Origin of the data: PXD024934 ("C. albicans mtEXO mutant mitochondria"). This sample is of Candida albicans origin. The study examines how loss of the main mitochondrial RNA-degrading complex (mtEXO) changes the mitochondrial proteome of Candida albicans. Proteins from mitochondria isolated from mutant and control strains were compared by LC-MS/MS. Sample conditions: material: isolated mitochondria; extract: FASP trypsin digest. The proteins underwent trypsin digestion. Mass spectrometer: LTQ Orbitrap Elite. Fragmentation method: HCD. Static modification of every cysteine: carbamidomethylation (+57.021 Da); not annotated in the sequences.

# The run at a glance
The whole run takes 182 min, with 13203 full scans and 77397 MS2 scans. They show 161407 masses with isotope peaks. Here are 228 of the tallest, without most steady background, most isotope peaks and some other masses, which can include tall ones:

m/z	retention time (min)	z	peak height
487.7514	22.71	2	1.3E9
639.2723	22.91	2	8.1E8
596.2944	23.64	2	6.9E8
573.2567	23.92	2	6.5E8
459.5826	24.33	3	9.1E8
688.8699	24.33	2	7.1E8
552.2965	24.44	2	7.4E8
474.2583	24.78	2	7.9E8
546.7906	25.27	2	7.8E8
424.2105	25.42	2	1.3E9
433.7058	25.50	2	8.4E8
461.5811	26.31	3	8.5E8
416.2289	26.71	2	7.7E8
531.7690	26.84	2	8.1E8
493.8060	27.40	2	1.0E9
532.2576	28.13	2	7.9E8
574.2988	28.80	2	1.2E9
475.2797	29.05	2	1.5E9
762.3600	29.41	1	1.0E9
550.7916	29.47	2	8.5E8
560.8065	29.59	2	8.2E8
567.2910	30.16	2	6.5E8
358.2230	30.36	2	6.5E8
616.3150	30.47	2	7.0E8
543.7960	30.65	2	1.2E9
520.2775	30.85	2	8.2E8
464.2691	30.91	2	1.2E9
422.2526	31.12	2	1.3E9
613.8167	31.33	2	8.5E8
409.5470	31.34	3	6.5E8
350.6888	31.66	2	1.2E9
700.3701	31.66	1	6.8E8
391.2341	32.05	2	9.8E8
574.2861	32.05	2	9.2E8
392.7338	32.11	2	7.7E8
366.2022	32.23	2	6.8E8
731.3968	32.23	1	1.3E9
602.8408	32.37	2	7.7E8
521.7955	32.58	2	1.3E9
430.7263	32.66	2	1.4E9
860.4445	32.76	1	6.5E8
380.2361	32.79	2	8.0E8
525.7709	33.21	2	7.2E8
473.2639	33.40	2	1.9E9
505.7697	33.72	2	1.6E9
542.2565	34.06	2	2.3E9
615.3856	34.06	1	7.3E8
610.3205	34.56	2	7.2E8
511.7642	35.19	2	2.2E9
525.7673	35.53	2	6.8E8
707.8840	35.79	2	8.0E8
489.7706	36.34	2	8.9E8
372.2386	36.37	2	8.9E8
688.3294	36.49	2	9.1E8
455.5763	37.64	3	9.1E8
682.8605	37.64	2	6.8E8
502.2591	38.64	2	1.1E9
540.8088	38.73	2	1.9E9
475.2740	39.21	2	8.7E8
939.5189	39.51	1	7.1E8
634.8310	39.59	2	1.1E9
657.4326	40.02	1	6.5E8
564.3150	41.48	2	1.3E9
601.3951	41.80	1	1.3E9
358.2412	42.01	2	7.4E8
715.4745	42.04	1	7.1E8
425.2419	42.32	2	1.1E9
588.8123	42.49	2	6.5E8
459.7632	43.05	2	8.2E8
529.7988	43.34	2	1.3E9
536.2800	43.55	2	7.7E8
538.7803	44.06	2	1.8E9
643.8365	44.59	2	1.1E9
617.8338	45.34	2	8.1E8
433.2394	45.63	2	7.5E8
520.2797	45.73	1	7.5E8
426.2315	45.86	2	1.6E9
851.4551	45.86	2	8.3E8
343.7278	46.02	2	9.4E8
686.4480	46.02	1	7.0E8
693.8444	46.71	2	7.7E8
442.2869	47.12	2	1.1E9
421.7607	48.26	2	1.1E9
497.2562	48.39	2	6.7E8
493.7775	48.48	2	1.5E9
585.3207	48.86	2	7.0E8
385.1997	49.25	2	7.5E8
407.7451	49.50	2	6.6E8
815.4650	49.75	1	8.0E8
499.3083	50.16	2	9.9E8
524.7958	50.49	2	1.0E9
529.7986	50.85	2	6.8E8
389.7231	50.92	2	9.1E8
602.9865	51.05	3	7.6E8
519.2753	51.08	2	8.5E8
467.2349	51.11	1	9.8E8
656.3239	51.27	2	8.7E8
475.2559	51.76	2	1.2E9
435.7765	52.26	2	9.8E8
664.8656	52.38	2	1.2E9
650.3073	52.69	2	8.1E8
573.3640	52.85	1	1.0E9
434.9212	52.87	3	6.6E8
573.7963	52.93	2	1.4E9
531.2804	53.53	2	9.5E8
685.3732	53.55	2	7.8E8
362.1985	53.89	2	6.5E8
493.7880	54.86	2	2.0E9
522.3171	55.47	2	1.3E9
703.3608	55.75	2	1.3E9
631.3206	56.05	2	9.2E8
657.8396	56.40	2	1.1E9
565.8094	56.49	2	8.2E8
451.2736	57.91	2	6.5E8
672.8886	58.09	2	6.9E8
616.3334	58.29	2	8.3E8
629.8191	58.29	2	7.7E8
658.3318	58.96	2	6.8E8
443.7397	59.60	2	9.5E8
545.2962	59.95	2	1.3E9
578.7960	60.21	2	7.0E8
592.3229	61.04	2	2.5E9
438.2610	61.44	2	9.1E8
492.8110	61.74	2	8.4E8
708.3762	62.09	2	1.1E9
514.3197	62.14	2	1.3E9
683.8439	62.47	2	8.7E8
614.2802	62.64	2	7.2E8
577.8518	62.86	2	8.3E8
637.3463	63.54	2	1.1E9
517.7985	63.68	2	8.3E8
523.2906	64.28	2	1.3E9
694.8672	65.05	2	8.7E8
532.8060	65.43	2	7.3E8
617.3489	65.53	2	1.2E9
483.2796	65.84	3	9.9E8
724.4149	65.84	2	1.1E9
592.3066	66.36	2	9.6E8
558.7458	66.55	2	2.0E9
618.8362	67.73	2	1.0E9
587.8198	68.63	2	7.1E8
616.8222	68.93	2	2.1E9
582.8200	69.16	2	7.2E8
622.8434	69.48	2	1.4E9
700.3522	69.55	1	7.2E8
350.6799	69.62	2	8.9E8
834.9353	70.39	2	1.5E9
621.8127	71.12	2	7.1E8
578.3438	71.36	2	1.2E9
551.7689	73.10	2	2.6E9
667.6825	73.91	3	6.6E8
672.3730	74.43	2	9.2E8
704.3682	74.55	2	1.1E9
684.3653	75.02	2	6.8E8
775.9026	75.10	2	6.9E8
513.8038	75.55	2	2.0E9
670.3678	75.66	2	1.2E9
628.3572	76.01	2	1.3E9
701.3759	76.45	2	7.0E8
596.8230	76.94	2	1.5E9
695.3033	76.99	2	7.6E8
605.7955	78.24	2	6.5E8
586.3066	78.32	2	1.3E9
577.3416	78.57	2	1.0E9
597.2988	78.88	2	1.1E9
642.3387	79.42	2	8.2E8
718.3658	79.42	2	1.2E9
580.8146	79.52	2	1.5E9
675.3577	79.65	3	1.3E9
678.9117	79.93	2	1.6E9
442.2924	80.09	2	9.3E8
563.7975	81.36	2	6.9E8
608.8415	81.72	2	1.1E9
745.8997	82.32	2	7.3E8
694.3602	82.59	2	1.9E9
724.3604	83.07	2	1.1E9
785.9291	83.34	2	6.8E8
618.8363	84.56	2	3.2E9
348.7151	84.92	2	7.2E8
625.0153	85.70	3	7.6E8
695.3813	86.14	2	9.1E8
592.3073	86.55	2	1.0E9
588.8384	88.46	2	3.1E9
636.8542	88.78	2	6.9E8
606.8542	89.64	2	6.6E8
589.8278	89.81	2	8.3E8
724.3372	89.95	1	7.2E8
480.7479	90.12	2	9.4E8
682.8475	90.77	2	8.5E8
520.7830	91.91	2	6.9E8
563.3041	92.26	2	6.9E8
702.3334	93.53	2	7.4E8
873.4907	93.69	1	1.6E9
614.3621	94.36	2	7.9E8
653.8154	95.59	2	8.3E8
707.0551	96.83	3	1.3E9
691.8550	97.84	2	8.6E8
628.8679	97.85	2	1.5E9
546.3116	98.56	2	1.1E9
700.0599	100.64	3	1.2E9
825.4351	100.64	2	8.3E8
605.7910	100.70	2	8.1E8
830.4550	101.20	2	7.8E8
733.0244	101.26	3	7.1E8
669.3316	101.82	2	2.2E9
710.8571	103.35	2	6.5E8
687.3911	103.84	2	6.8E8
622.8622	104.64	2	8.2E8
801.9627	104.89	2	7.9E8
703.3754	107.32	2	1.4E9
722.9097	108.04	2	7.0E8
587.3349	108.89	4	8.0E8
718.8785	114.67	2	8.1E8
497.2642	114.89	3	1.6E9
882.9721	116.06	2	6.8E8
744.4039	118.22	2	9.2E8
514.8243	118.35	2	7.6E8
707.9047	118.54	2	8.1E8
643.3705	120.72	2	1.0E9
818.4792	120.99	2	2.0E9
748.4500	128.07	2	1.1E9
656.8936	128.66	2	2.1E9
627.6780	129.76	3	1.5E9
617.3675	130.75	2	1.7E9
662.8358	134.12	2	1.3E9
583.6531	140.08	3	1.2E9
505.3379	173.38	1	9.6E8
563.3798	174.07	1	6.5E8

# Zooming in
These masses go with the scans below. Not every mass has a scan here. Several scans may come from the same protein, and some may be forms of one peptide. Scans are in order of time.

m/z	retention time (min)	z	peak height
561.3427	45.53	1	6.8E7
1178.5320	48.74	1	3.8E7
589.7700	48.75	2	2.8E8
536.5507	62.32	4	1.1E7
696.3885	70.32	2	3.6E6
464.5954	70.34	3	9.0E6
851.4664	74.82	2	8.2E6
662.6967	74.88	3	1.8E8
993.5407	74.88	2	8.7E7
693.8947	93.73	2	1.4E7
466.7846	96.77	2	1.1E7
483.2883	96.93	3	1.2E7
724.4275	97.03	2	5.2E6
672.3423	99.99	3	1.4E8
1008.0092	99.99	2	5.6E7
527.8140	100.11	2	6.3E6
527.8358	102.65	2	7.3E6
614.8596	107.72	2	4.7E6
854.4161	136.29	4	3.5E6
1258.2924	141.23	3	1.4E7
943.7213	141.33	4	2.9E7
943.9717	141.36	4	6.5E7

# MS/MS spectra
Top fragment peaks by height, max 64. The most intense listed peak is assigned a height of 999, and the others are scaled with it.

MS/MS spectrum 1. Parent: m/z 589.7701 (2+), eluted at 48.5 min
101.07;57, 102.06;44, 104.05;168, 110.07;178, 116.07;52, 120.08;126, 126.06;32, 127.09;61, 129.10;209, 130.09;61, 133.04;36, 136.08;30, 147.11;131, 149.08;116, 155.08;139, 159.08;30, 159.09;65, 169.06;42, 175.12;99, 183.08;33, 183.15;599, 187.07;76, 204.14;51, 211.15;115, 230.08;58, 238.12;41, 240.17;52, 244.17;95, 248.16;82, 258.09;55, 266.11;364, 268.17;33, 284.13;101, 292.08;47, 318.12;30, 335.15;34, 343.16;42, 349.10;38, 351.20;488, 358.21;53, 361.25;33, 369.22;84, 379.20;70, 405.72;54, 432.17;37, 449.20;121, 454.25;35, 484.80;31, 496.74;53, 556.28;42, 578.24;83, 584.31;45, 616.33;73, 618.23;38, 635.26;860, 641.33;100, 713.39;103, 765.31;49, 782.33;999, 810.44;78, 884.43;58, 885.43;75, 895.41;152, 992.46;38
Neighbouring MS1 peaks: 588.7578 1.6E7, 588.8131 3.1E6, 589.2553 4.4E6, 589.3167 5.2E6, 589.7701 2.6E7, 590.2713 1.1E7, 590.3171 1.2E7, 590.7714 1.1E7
Interpretation: EGPIFGENCR (confident, 99%)
Source protein: Elongation factor 2 (EFT2, Q5A0M4)
Assignments: 175.12 is y1, 335.15 is y2, 449.20 is y3, 578.24 is y4, 635.26 is y5, 782.33 is y6, 895.41 is y7, 992.46 is y8, 496.74 is y8++, 187.07 is b2, 284.13 is b3, 432.17 is y3-NH3, 618.23 is y5-NH3, 765.31 is y6-NH3, 169.06 is b2-H2O, 266.11 is b3-H2O, 379.20 is b4-H2O, 102.06 is a1, 159.08 is a2, 127.09 is internal-GP-CO, 155.08 is internal-GP, 183.15 is internal-PI-CO, 211.15 is internal-PI, 268.17 is internal-GPI, 120.08 is immonium F, 133.04 is immonium C(cam)
Apparently also in the isolation window: MCGWGPENPK (2+), giving 147.11 is y1, 244.17 is y2, 292.08 is b2, 349.10 is b3, 358.21 is y3, 584.31 is y5, 641.33 is y6, 884.43 is y8

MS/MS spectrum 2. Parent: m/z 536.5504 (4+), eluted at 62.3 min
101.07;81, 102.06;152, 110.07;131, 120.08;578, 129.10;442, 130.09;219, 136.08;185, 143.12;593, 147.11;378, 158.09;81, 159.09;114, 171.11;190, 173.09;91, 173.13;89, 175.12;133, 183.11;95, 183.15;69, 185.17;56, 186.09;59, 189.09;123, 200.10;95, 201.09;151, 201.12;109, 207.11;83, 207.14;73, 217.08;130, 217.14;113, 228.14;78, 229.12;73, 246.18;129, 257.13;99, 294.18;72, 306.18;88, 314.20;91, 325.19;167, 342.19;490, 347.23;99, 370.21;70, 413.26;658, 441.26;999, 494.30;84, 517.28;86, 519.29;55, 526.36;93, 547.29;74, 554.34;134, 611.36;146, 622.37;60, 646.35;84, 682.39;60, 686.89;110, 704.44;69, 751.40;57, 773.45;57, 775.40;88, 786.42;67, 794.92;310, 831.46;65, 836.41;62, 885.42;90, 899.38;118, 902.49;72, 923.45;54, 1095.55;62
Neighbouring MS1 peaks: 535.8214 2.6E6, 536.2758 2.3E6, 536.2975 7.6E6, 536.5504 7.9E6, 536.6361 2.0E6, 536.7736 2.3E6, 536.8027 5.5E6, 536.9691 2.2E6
Interpretation: RGQVISEEQRPGTPLFTVK at M+1 (confident, 99%)
Source protein: Elongation factor 2 (EFT2, Q5A0M4)
Assignments: 147.11 is y1, 246.18 is y2, 347.23 is y3, 494.30 is y4, 704.44 is y6, 622.37 is y11++, 686.89 is y12++, 751.40 is y13++, 794.92 is y14++, 342.19 is b3, 441.26 is b4, 554.34 is b5, 129.10 is y1-H2O, 130.09 is y1-NH3, 786.42 is y14-NH3++, 314.20 is a3, 413.26 is a4, 101.07 is immonium Q, 102.06 is immonium E, 120.08 is immonium F

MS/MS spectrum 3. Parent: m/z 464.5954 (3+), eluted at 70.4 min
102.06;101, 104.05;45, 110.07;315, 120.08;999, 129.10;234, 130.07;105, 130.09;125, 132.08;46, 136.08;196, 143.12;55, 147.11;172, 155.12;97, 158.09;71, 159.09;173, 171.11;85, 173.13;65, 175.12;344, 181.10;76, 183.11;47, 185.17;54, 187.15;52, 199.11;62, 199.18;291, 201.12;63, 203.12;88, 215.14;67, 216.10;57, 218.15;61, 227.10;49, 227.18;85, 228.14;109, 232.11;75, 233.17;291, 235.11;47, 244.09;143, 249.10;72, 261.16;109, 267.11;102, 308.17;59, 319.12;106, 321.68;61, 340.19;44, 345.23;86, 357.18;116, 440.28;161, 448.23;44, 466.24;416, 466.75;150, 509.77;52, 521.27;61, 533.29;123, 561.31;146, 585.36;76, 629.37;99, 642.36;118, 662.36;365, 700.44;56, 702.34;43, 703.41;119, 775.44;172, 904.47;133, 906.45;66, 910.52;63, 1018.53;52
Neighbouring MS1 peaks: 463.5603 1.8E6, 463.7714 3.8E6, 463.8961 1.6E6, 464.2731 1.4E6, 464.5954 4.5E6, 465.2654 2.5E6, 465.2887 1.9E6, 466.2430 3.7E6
Interpretation: FLINEITGSNKR (confident, 99%)
Source protein: ATP-dependent (S)-NAD(P)H-hydrate dehydratase (CAALFM_C602030CA, Q59M69)
Assignments: 175.12 is y1, 561.31 is y5, 662.36 is y6, 1018.53 is y9, 509.77 is y9++, 261.16 is b2, 158.09 is y1-NH3, 233.17 is a2, 357.18 is internal-INE, 102.06 is immonium E, 120.08 is immonium F

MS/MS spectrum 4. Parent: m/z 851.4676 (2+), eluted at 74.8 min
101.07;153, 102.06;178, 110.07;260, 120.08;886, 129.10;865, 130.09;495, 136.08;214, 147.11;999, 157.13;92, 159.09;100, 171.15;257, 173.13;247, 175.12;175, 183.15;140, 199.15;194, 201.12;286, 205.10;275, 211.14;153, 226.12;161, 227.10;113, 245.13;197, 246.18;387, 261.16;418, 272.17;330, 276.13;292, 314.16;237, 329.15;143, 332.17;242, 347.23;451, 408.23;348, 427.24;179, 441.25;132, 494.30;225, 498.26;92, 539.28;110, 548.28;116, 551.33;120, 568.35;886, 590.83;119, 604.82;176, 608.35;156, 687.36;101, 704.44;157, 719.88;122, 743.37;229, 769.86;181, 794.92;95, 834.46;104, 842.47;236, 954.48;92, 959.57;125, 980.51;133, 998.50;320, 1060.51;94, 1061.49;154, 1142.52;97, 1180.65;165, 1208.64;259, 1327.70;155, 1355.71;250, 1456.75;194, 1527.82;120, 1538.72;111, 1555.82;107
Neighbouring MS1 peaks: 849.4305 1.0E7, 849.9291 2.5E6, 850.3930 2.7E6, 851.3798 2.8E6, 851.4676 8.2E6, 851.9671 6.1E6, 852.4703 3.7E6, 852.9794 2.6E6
Interpretation: ISEEQRPGTPLFTVK (confident, 99%)
Source protein: Elongation factor 2 (EFT2, Q5A0M4)
Assignments: 147.11 is y1, 246.18 is y2, 347.23 is y3, 494.30 is y4, 704.44 is y6, 959.57 is y9, 794.92 is y14++, 201.12 is b2, 743.37 is b6, 998.50 is b9, 548.28 is b10++, 1208.64 is b11, 604.82 is b11++, 1355.71 is b12, 1456.75 is b13, 1555.82 is b14, 129.10 is y1-H2O, 130.09 is y1-NH3, 719.88 is b13-H2O++, 173.13 is a2, 1180.65 is a11, 1527.82 is a14, 842.47 is parent-H2O++, 183.15 is internal-PL-CO, 211.14 is internal-PL, 101.07 is immonium Q, 102.06 is immonium E, 120.08 is immonium F

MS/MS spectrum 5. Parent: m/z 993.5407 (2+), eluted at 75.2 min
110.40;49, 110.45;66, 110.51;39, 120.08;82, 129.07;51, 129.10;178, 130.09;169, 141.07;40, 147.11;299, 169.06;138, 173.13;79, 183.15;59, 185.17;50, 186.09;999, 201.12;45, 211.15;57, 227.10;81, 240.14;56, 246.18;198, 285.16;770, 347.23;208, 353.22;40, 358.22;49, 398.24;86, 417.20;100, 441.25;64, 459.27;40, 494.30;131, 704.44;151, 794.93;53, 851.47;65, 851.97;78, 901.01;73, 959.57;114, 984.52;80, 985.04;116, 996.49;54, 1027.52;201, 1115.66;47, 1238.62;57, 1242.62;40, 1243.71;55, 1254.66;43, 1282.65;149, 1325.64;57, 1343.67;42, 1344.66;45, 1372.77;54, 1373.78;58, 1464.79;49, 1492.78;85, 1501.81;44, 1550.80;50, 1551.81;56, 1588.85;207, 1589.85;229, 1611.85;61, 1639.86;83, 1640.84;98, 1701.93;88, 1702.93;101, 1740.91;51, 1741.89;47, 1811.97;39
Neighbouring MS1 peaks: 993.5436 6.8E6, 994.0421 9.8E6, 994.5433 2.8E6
Compared with scan 4, this peptide measures about 284.15 Da heavier. Shared peaks include scan 4's y1, y2, y3, y4, y6, y9 and y14++. Shifted by that mass: scan 4's b6 to 1027.52 (b9 here), b9 to 1282.65 (b12 here), b11 to 1492.78 (b14 here), b12 to 1639.86 (b15 here), b13 to 1740.91 (b16 here).
Interpretation: GQVISEEQRPGTPLFTVK (confident, 99%)
Source protein: Elongation factor 2 (EFT2, Q5A0M4)
Assignments: 147.11 is y1, 246.18 is y2, 347.23 is y3, 494.30 is y4, 704.44 is y6, 959.57 is y9, 1115.66 is y10, 1243.71 is y11, 1372.77 is y12, 1501.81 is y13, 1588.85 is y14, 794.93 is y14++, 1701.93 is y15, 851.47 is y15++, 901.01 is y16++, 186.09 is b2, 285.16 is b3, 398.24 is b4, 1027.52 is b9, 1282.65 is b12, 1492.78 is b14, 1639.86 is b15, 1740.91 is b16, 129.10 is y1-H2O, 130.09 is y1-NH3, 169.06 is b2-NH3, 1254.66 is a12, 1464.79 is a14, 985.04 is parent-NH3++, 173.13 is internal-IS-CO, 183.15 is internal-PL-CO, 201.12 is internal-IS, 211.15 is internal-PL, 358.22 is internal-PLF, 459.27 is internal-TPLF, 120.08 is immonium F, 851.97 is y15++ iso1, 1373.78 is y12 iso1, 1589.85 is y14 iso1, 1702.93 is y15 iso1

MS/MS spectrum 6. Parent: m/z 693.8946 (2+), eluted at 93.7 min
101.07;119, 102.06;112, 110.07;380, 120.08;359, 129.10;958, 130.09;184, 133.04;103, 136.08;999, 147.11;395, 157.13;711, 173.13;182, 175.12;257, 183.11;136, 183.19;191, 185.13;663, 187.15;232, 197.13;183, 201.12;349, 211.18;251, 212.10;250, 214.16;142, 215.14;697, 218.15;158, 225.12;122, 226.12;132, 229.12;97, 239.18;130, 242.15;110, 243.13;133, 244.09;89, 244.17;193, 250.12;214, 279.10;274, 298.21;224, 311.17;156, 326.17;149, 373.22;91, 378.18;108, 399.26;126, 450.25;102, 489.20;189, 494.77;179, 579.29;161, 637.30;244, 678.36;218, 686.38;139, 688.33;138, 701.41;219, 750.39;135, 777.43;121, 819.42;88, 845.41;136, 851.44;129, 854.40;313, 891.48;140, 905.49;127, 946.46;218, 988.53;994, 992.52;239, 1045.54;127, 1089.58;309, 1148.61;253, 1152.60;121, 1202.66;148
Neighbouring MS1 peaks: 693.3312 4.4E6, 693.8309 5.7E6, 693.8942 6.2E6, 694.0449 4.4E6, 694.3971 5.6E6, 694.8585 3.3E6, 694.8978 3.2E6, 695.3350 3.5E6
Interpretation: AIITPNVVEFQR (confident, 99%)
Source protein: ATP-dependent (S)-NAD(P)H-hydrate dehydratase (CAALFM_C602030CA, Q59M69)
Assignments: 175.12 is y1, 450.25 is y3, 579.29 is y4, 678.36 is y5, 777.43 is y6, 891.48 is y7, 988.53 is y8, 494.77 is y8++, 1089.58 is y9, 1202.66 is y10, 185.13 is b2, 298.21 is b3, 399.26 is b4, 157.13 is a2, 311.17 is internal-PNV, 101.07 is immonium Q, 102.06 is immonium E, 120.08 is immonium F

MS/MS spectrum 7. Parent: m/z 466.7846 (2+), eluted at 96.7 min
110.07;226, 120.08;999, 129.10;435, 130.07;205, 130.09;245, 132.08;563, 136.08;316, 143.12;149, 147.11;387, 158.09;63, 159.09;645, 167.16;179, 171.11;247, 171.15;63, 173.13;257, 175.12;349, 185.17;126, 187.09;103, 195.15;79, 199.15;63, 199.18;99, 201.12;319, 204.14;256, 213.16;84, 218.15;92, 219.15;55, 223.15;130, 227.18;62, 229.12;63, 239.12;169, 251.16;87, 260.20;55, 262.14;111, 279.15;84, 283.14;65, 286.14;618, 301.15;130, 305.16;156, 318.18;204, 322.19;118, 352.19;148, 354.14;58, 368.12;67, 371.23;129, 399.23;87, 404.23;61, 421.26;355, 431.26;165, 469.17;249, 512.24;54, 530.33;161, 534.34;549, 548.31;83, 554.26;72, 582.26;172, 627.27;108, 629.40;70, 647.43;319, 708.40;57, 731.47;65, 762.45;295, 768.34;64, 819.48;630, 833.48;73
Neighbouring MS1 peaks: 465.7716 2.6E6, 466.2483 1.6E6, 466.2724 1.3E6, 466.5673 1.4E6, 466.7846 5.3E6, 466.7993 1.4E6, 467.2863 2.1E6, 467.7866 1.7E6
Interpretation: LGDIIVFR (confident, 99%)
Source protein: ATP-dependent (S)-NAD(P)H-hydrate dehydratase (CAALFM_C602030CA, Q59M69)
Assignments: 175.12 is y1, 322.19 is y2, 421.26 is y3, 534.34 is y4, 647.43 is y5, 762.45 is y6, 819.48 is y7, 171.11 is b2, 286.14 is b3, 399.23 is b4, 158.09 is y1-NH3, 305.16 is y2-NH3, 404.23 is y3-NH3, 143.12 is a2, 371.23 is a4, 120.08 is immonium F

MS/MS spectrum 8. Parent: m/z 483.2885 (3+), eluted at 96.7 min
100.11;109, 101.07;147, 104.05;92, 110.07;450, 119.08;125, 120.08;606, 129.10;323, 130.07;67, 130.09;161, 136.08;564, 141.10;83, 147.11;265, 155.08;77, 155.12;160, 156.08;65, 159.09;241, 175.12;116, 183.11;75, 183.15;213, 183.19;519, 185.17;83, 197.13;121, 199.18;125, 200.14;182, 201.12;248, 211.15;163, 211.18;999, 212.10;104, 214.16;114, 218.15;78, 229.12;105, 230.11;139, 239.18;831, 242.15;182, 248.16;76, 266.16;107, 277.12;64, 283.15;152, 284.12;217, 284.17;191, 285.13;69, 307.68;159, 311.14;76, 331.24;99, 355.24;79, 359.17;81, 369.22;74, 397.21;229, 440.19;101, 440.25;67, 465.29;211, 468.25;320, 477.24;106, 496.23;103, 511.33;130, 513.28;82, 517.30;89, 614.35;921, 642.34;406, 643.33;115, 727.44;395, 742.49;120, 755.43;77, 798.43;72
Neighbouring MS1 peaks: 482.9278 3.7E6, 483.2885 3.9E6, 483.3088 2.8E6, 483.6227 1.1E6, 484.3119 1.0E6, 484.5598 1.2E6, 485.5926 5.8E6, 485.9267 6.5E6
Interpretation: QLIQPLLPNFHK (confident, 99%)
Source protein: ATP-dependent (S)-NAD(P)H-hydrate dehydratase (CAALFM_C602030CA, Q59M69)
Assignments: 147.11 is y1, 284.17 is y2, 642.34 is y5, 755.43 is y6, 242.15 is b2, 355.24 is b3, 129.10 is y1-H2O, 130.09 is y1-NH3, 266.16 is y2-H2O, 465.29 is b4-H2O, 101.07 is a1, 214.16 is a2, 359.17 is internal-PNF, 496.23 is internal-PNFH, 110.07 is immonium H, 120.08 is immonium F

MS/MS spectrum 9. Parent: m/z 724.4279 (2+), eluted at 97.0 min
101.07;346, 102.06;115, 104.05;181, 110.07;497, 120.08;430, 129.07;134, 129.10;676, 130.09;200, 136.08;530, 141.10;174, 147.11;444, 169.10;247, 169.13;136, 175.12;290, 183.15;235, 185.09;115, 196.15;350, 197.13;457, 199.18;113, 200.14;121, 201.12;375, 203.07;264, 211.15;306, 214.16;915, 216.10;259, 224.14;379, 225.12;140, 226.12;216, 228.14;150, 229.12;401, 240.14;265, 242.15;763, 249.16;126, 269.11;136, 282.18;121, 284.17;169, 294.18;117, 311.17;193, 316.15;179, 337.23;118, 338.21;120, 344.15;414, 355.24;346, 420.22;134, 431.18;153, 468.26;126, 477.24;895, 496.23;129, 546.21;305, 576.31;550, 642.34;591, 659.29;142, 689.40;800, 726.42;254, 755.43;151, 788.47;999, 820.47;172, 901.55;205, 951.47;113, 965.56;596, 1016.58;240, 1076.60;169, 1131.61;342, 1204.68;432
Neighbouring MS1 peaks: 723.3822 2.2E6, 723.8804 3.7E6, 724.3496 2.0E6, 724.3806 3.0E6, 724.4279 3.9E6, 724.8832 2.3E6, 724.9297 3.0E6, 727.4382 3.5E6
The same neutral mass as scan 8, at another charge and at about the same time. The peaks in common include scan 8's b2, b3, y1, y2, y5 and y6.
Interpretation: QLIQPLLPNFHK (confident, 99%)
Source protein: ATP-dependent (S)-NAD(P)H-hydrate dehydratase (CAALFM_C602030CA, Q59M69)
Assignments: 147.11 is y1, 284.17 is y2, 642.34 is y5, 755.43 is y6, 965.56 is y8, 242.15 is b2, 355.24 is b3, 129.10 is y1-H2O, 130.09 is y1-NH3, 1076.60 is y9-NH3, 224.14 is b2-H2O, 225.12 is b2-NH3, 337.23 is b3-H2O, 338.21 is b3-NH3, 101.07 is a1, 214.16 is a2, 496.23 is internal-PNFH, 110.07 is immonium H, 120.08 is immonium F
Apparently also in the isolation window: SDIDDIVLVGGSTR (2+), giving 175.12 is y1, 203.07 is b2, 316.15 is b3, 420.22 is y4, 431.18 is b4, 477.24 is y5, 546.21 is b5, 576.31 is y6, 659.29 is b6, 689.40 is y7, 788.47 is y8, 901.55 is y9, 1016.58 is y10, 1131.61 is y11

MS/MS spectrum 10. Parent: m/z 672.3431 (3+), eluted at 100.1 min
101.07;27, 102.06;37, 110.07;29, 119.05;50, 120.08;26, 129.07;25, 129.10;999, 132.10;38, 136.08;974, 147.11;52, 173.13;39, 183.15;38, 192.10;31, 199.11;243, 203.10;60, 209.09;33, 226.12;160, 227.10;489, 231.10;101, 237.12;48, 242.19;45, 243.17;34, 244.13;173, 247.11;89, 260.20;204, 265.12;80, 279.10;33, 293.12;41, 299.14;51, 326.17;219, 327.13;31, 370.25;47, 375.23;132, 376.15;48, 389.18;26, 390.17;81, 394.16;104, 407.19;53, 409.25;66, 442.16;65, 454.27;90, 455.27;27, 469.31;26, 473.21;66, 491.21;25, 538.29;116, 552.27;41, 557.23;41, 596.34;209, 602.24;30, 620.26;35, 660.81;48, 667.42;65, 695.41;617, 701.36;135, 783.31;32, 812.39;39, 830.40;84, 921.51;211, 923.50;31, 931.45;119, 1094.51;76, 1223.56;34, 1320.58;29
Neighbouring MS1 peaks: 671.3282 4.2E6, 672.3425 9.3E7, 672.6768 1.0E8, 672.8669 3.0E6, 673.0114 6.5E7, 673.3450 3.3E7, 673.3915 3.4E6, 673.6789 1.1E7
Interpretation: AGLKPEVPEYTEYYDKL (confident, 99%)
Source protein: Elongation factor 2 (EFT2, Q5A0M4)
Assignments: 132.10 is y1, 260.20 is y2, 375.23 is y3, 538.29 is y4, 701.36 is y5, 830.40 is y6, 931.45 is y7, 1094.51 is y8, 1223.56 is y9, 660.81 is y10++, 129.07 is b2, 370.25 is b4, 596.34 is b6, 695.41 is b7, 921.51 is b9, 242.19 is y2-H2O, 243.17 is y2-NH3, 812.39 is y6-H2O, 101.07 is a2, 667.42 is a7, 199.11 is internal-PE-CO, 203.10 is internal-TE-CO, 209.09 is internal-PE-H2O, 227.10 is internal-PE, 231.10 is internal-TE, 237.12 is internal-YT-CO, 244.13 is internal-DK, 247.11 is internal-YT-H2O, 265.12 is internal-YT, 279.10 is internal-YD, 293.12 is internal-EY, 299.14 is internal-YY-CO, 326.17 is internal-PEV, 327.13 is internal-YY, 376.15 is internal-EYT-H2O, 390.17 is internal-PEY, 394.16 is internal-EYT, 407.19 is internal-YDK, 442.16 is internal-YYD, 454.27 is internal-KPEV, 552.27 is internal-PEVPE, 557.23 is internal-YTEY, 620.26 is internal-PEYTE, 102.06 is immonium E, 136.08 is immonium Y

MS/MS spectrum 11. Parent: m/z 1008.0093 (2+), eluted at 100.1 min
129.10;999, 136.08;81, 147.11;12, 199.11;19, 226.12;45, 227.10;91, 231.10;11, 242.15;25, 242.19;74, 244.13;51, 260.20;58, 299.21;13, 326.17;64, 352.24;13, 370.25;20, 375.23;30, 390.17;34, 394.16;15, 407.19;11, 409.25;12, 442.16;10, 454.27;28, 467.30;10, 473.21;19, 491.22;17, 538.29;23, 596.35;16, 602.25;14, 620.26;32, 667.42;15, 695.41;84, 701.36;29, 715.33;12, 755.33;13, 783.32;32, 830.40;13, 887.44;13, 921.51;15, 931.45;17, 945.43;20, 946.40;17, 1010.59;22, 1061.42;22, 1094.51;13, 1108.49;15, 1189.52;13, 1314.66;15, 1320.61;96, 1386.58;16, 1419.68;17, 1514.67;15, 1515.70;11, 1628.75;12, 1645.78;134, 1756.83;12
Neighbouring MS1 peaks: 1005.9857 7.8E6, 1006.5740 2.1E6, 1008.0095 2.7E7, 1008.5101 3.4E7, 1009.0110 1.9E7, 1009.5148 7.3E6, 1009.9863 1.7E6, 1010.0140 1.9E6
Same neutral mass as scan 10, in a different charge state and at about the same time. Shared peaks include that scan's b9, y2, y3, y4, y5, y6, y7 and y8.
Interpretation: AGLKPEVPEYTEYYDKL (confident, 99%)
Source protein: Elongation factor 2 (EFT2, Q5A0M4)
Assignments: 260.20 is y2, 375.23 is y3, 538.29 is y4, 701.36 is y5, 830.40 is y6, 931.45 is y7, 1094.51 is y8, 1320.61 is y10, 1419.68 is y11, 1645.78 is y13, 887.44 is y14++, 242.15 is b3, 370.25 is b4, 467.30 is b5, 596.35 is b6, 695.41 is b7, 921.51 is b9, 1314.66 is b12, 242.19 is y2-H2O, 1628.75 is y13-NH3, 1756.83 is y14-NH3, 352.24 is b4-H2O, 667.42 is a7, 299.21 is internal-GLK, 326.17 is internal-PEV, 390.17 is internal-PEY, 394.16 is internal-EYT, 407.19 is internal-YDK, 442.16 is internal-YYD, 454.27 is internal-KPEV, 491.22 is internal-PEYT, 620.26 is internal-PEYTE, 715.33 is internal-PEVPEY, 783.32 is internal-PEYTEY, 136.08 is immonium Y

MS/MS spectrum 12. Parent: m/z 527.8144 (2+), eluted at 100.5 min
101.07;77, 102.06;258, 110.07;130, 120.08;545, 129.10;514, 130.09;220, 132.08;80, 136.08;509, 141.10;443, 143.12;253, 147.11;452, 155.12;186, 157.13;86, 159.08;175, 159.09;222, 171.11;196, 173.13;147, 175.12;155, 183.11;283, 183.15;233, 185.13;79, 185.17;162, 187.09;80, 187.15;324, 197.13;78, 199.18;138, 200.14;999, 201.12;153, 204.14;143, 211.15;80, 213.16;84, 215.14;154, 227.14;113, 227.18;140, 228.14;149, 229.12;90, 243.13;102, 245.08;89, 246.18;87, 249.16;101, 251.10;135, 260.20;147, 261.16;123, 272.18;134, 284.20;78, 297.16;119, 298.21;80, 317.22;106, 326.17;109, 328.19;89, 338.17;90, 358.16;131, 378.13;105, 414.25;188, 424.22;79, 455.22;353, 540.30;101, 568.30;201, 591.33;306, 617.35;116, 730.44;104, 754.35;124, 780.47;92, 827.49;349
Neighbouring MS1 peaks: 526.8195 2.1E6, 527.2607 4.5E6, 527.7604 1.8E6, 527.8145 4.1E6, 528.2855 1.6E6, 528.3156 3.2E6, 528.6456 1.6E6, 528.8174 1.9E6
Interpretation: NLPIDEIIK (confident, 99%)
Source protein: ATP-dependent (S)-NAD(P)H-hydrate dehydratase (CAALFM_C602030CA, Q59M69)
Assignments: 147.11 is y1, 260.20 is y2, 617.35 is y5, 730.44 is y6, 827.49 is y7, 414.25 is y7++, 228.14 is b2, 129.10 is y1-H2O, 130.09 is y1-NH3, 200.14 is a2, 326.17 is internal-PID, 358.16 is internal-IDE, 455.22 is internal-PIDE, 568.30 is internal-PIDEI, 102.06 is immonium E

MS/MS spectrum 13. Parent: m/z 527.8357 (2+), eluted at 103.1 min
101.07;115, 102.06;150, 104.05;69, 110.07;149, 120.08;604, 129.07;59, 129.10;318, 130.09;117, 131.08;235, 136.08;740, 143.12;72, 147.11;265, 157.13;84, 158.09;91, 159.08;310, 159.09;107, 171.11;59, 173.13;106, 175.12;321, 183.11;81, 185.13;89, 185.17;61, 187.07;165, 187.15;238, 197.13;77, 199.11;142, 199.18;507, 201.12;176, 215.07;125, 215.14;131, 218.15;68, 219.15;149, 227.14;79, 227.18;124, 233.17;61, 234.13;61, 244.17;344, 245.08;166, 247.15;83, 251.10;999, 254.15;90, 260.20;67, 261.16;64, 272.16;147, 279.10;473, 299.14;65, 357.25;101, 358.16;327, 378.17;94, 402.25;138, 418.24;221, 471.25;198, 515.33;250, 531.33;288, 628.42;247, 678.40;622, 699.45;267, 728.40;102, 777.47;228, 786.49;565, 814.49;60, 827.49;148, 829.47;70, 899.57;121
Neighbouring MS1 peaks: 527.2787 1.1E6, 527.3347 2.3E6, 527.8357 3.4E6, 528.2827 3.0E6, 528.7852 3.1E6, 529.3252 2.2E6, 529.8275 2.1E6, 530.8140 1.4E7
Interpretation: LIDELILPK at M+1 (leaning, 75%); or other (doubtful, 25%)
Source protein: ATP-dependent (S)-NAD(P)H-hydrate dehydratase (CAALFM_C602030CA, Q59M69), if the peptide is right
Assignments: 147.11 is y1, 244.17 is y2, 357.25 is y3, 827.49 is y7, 227.18 is b2, 471.25 is b4, 129.10 is y1-H2O, 130.09 is y1-NH3, 227.14 is y2-NH3, 199.18 is a2, 102.06 is immonium E

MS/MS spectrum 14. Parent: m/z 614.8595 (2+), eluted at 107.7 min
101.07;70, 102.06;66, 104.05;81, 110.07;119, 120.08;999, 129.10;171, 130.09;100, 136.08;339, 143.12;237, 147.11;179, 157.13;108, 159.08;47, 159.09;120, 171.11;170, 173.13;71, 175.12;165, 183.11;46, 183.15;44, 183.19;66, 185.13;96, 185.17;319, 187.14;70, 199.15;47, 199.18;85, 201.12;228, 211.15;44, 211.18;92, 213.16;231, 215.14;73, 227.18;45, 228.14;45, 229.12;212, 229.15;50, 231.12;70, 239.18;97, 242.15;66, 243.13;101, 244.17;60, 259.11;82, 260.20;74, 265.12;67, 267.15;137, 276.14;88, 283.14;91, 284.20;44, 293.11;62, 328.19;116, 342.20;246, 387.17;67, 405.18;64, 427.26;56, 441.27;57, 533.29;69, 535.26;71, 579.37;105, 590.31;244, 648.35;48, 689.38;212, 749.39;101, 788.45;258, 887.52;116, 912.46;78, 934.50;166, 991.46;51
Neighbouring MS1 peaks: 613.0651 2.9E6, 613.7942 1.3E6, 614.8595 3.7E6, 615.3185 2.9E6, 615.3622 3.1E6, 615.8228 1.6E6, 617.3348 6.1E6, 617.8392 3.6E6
Interpretation: IDIVVVGPGFGR (confident, 99%)
Source protein: ATP-dependent (S)-NAD(P)H-hydrate dehydratase (CAALFM_C602030CA, Q59M69)
Assignments: 175.12 is y1, 533.29 is y5, 590.31 is y6, 689.38 is y7, 788.45 is y8, 887.52 is y9, 229.12 is b2, 342.20 is b3, 441.27 is b4, 201.12 is a2, 328.19 is internal-DIV, 427.26 is internal-DIVV, 120.08 is immonium F

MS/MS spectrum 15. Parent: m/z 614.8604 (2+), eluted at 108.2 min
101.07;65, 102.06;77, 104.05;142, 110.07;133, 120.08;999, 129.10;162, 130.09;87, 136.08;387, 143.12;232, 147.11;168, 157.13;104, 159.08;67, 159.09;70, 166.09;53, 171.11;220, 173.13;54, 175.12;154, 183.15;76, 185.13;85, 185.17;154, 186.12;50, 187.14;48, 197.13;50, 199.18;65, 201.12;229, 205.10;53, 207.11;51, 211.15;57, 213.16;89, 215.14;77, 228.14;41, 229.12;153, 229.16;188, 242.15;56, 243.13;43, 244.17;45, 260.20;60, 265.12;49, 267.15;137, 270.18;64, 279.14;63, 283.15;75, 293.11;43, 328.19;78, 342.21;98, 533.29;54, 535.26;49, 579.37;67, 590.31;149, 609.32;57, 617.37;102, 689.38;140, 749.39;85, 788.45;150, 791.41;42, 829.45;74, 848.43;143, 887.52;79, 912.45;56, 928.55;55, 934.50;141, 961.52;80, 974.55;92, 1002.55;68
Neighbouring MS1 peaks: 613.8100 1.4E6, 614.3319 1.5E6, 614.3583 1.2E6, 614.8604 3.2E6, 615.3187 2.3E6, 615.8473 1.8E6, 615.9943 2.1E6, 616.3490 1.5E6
The same precursor as scan 14. The peaks in common include that scan's b2, b3, y1, y5, y6, y7, y8 and y9.
Interpretation: IDIVVVGPGFGR (confident, 99%)
Source protein: ATP-dependent (S)-NAD(P)H-hydrate dehydratase (CAALFM_C602030CA, Q59M69)
Assignments: 175.12 is y1, 533.29 is y5, 590.31 is y6, 689.38 is y7, 788.45 is y8, 887.52 is y9, 229.12 is b2, 342.21 is b3, 201.12 is a2, 328.19 is internal-DIV, 120.08 is immonium F

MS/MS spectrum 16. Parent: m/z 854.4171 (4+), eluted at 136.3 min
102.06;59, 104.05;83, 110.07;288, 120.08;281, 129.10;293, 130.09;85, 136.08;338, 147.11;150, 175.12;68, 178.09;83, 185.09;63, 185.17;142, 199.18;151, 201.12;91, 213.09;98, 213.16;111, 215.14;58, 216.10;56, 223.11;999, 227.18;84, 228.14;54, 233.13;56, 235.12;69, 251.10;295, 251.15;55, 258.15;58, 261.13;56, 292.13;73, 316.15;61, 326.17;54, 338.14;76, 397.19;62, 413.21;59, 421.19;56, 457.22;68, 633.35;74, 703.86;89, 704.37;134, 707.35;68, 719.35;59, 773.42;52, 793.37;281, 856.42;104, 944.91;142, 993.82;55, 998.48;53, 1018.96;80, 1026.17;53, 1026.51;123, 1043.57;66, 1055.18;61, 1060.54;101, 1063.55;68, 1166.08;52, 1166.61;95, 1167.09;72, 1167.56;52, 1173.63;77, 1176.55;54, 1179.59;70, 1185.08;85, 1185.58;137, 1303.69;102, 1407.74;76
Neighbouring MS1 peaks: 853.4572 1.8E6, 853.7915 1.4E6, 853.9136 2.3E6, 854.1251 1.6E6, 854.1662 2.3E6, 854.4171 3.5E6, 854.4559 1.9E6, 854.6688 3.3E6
Interpretation: SYSPDLMIHPYLMDLDNPHLNLNNSELEK at M+2 (fairly confident, 90%)
Source protein: ATP-dependent (S)-NAD(P)H-hydrate dehydratase (CAALFM_C602030CA, Q59M69)
Assignments: 147.11 is y1, 1060.54 is y9, 1173.63 is y10, 1407.74 is y12, 704.37 is y12++, 998.48 is y17++, 1185.08 is y20++, 251.10 is b2, 338.14 is b3, 129.10 is y1-H2O, 130.09 is y1-NH3, 258.15 is y2-H2O, 1176.55 is y20-NH3++, 223.11 is a2, 185.09 is internal-SP, 213.09 is internal-PD, 228.14 is internal-LN, 233.13 is internal-PY-CO, 235.12 is internal-HP, 251.15 is internal-IH, 261.13 is internal-PY, 326.17 is internal-PDL, 413.21 is internal-SPDL, 457.22 is internal-PDLM, 102.06 is immonium E, 104.05 is immonium M, 110.07 is immonium H, 136.08 is immonium Y, 1185.58 is y20++ iso1

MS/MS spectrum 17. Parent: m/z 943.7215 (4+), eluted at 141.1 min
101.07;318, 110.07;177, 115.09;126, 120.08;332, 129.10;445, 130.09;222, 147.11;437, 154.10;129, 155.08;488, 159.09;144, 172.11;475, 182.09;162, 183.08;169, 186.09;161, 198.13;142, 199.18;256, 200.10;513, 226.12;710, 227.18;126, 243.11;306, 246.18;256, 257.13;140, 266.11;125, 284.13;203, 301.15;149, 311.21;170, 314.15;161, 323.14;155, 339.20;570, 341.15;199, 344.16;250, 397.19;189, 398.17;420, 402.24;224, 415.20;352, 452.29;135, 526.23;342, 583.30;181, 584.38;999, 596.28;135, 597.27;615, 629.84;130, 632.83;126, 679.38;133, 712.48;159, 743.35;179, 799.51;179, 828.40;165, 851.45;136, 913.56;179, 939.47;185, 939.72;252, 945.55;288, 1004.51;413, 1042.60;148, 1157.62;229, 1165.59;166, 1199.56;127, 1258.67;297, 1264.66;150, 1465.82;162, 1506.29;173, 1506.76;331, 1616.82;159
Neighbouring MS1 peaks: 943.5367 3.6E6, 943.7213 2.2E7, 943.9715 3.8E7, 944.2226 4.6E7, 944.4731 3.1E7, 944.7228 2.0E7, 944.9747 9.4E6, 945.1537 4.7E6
Interpretation: QATGGQAFPQLIFDHWQVMSGDVTDENSKPGAIVK (fairly confident, 90%)
Source protein: Elongation factor 2 (EFT2, Q5A0M4)
Assignments: 147.11 is y1, 246.18 is y2, 584.38 is y6, 712.48 is y7, 799.51 is y8, 1042.60 is y10, 1157.62 is y11, 1258.67 is y12, 629.84 is y12++, 679.38 is y13++, 1616.82 is y16, 583.30 is y17+++, 1004.51 is y27+++, 200.10 is b2, 301.15 is b3, 415.20 is b5, 129.10 is y1-H2O, 130.09 is y1-NH3, 182.09 is b2-H2O, 183.08 is b2-NH3, 284.13 is b3-NH3, 341.15 is b4-NH3, 397.19 is b5-H2O, 398.17 is b5-NH3, 526.23 is b6-NH3, 596.28 is b7-H2O, 597.27 is b7-NH3, 743.35 is b8-H2O, 1199.56 is b22-NH3++, 101.07 is a1, 172.11 is a2, 939.47 is parent-NH3++++, 155.08 is internal-PG, 186.09 is internal-GQ, 198.13 is internal-PQ-CO, 199.18 is internal-LI-CO, 226.12 is internal-PQ, 227.18 is internal-LI, 243.11 is internal-GGQ, 257.13 is internal-GQA, 314.15 is internal-GGQA, 339.20 is internal-PQL, 344.16 is internal-TGGQ, 452.29 is internal-PQLI, 110.07 is immonium H, 120.08 is immonium F, 159.09 is immonium W, 939.72 is parent-NH3++++ iso1

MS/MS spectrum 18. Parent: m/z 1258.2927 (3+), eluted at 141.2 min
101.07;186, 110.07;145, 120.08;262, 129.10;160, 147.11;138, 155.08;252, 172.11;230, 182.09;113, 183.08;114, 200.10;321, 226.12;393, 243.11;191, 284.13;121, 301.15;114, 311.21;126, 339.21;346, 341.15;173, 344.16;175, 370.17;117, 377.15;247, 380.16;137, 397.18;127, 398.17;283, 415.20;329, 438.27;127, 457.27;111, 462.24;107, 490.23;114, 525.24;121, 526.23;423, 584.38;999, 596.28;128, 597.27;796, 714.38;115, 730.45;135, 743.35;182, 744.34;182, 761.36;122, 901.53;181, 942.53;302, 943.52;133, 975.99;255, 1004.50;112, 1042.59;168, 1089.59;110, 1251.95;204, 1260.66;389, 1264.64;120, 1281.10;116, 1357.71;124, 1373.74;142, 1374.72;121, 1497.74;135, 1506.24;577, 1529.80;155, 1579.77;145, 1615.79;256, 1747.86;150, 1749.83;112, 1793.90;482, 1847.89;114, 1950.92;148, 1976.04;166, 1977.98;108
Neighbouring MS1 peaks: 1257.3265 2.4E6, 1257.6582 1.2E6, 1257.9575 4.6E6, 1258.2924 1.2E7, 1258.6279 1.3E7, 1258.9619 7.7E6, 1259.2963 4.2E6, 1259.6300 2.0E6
Interpretation: QATGGQAFPQLIFDHWQVMSGDVTDENSKPGAIVK at M+1 (fairly confident, 90%)
Source protein: Elongation factor 2 (EFT2, Q5A0M4)
Assignments: 147.11 is y1, 584.38 is y6, 1042.59 is y10, 1529.80 is y15, 1747.86 is y17, 1506.24 is y27++, 1579.77 is y28++, 200.10 is b2, 301.15 is b3, 415.20 is b5, 761.36 is b8, 129.10 is y1-H2O, 1497.74 is y27-NH3++, 182.09 is b2-H2O, 183.08 is b2-NH3, 284.13 is b3-NH3, 341.15 is b4-NH3, 397.18 is b5-H2O, 398.17 is b5-NH3, 525.24 is b6-H2O, 526.23 is b6-NH3, 596.28 is b7-H2O, 597.27 is b7-NH3, 743.35 is b8-H2O, 744.34 is b8-NH3, 1004.50 is b18-NH3++, 101.07 is a1, 172.11 is a2, 1251.95 is parent-H2O+++, 155.08 is internal-PG, 226.12 is internal-PQ, 243.11 is internal-GGQ, 339.21 is internal-PQL, 344.16 is internal-TGGQ, 438.27 is internal-PGAIV, 714.38 is internal-PQLIFD, 110.07 is immonium H, 120.08 is immonium F

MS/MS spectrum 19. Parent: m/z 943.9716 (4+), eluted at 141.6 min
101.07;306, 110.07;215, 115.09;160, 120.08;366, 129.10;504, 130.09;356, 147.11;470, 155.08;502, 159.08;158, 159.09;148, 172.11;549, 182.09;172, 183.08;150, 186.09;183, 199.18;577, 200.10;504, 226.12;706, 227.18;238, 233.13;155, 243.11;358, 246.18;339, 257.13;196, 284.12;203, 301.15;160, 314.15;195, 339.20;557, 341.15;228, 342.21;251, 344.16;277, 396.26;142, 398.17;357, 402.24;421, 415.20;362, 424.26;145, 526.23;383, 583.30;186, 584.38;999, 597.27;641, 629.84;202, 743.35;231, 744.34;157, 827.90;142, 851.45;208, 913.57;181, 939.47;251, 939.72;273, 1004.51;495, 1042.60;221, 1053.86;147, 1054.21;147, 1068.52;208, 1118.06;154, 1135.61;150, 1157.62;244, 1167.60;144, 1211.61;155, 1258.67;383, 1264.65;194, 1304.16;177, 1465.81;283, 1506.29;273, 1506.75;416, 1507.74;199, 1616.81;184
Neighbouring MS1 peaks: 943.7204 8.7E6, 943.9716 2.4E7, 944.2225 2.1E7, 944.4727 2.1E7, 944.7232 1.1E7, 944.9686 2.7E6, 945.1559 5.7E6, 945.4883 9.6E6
Interpretation: QATGGQAFPQLIFDHWQVMSGDVTDENSKPGAIVK at M+1 (leaning, 80%); or QATGGQAFPQ(+0.98)LIFDHWQVMSGDVTDENSKPGAIVK (doubtful, 5%); or other (doubtful, 15%)
Source protein: Elongation factor 2 (EFT2, Q5A0M4)
Assignments, taking the likeliest candidate: 147.11 is y1, 246.18 is y2, 584.38 is y6, 1042.60 is y10, 1157.62 is y11, 1258.67 is y12, 629.84 is y12++, 1616.81 is y16, 583.30 is y17+++, 1004.51 is y27+++, 200.10 is b2, 301.15 is b3, 415.20 is b5, 129.10 is y1-H2O, 130.09 is y1-NH3, 182.09 is b2-H2O, 183.08 is b2-NH3, 284.12 is b3-NH3, 341.15 is b4-NH3, 398.17 is b5-NH3, 526.23 is b6-NH3, 597.27 is b7-NH3, 743.35 is b8-H2O, 744.34 is b8-NH3, 101.07 is a1, 172.11 is a2, 939.47 is parent-NH3++++, 155.08 is internal-PG, 159.08 is internal-TG, 186.09 is internal-GQ, 199.18 is internal-LI-CO, 226.12 is internal-PQ, 227.18 is internal-LI, 243.11 is internal-GGQ, 257.13 is internal-GQA, 314.15 is internal-GGQA, 339.20 is internal-PQL, 344.16 is internal-TGGQ, 110.07 is immonium H, 120.08 is immonium F, 159.09 is immonium W, 939.72 is parent-NH3++++ iso1

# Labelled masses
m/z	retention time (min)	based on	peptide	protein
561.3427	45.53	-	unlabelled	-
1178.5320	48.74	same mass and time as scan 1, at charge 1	EGPIFGENCR	EFT2
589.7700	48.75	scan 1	EGPIFGENCR	EFT2
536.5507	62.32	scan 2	RGQVISEEQRPGTPLFTVK at M+1	EFT2
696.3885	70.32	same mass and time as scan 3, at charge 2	FLINEITGSNKR	CAALFM_C602030CA
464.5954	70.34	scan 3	FLINEITGSNKR	CAALFM_C602030CA
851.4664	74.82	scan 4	ISEEQRPGTPLFTVK	EFT2
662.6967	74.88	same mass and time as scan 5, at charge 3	GQVISEEQRPGTPLFTVK	EFT2
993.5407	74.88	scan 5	GQVISEEQRPGTPLFTVK	EFT2
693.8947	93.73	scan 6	AIITPNVVEFQR	CAALFM_C602030CA
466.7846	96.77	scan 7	LGDIIVFR	CAALFM_C602030CA
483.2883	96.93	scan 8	QLIQPLLPNFHK	CAALFM_C602030CA
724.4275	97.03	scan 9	QLIQPLLPNFHK	CAALFM_C602030CA
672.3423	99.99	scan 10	AGLKPEVPEYTEYYDKL	EFT2
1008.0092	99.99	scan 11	AGLKPEVPEYTEYYDKL	EFT2
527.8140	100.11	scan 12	NLPIDEIIK	CAALFM_C602030CA
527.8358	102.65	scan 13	LIDELILPK at M+1 (uncertain)	CAALFM_C602030CA, if the peptide is right
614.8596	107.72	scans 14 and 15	IDIVVVGPGFGR	CAALFM_C602030CA
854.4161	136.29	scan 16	SYSPDLMIHPYLMDLDNPHLNLNNSELEK at M+2	CAALFM_C602030CA
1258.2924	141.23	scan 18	QATGGQAFPQLIFDHWQVMSGDVTDENSKPGAIVK at M+1	EFT2
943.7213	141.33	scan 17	QATGGQAFPQLIFDHWQVMSGDVTDENSKPGAIVK	EFT2
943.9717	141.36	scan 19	QATGGQAFPQLIFDHWQVMSGDVTDENSKPGAIVK at M+1 (modification uncertain)	EFT2

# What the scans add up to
- Scans 1, 2, 4, 5, 10, 11, 17, 18 and 19: 6 peptides of Elongation factor 2 (EFT2, Q5A0M4). These scans cover residues 673-682, 751-769, 786-820 and 826-842 of its 842 residues.
- Scans 3, 6, 7, 8, 9, 12, 14, 15 and 16: 7 peptides of ATP-dependent (S)-NAD(P)H-hydrate dehydratase (CAALFM_C602030CA, Q59M69). These scans cover residues 16-27, 75-103, 106-114, 140-151, 196-207, 237-244 and 257-268 of its 377 residues. Scan 13 may belong here too.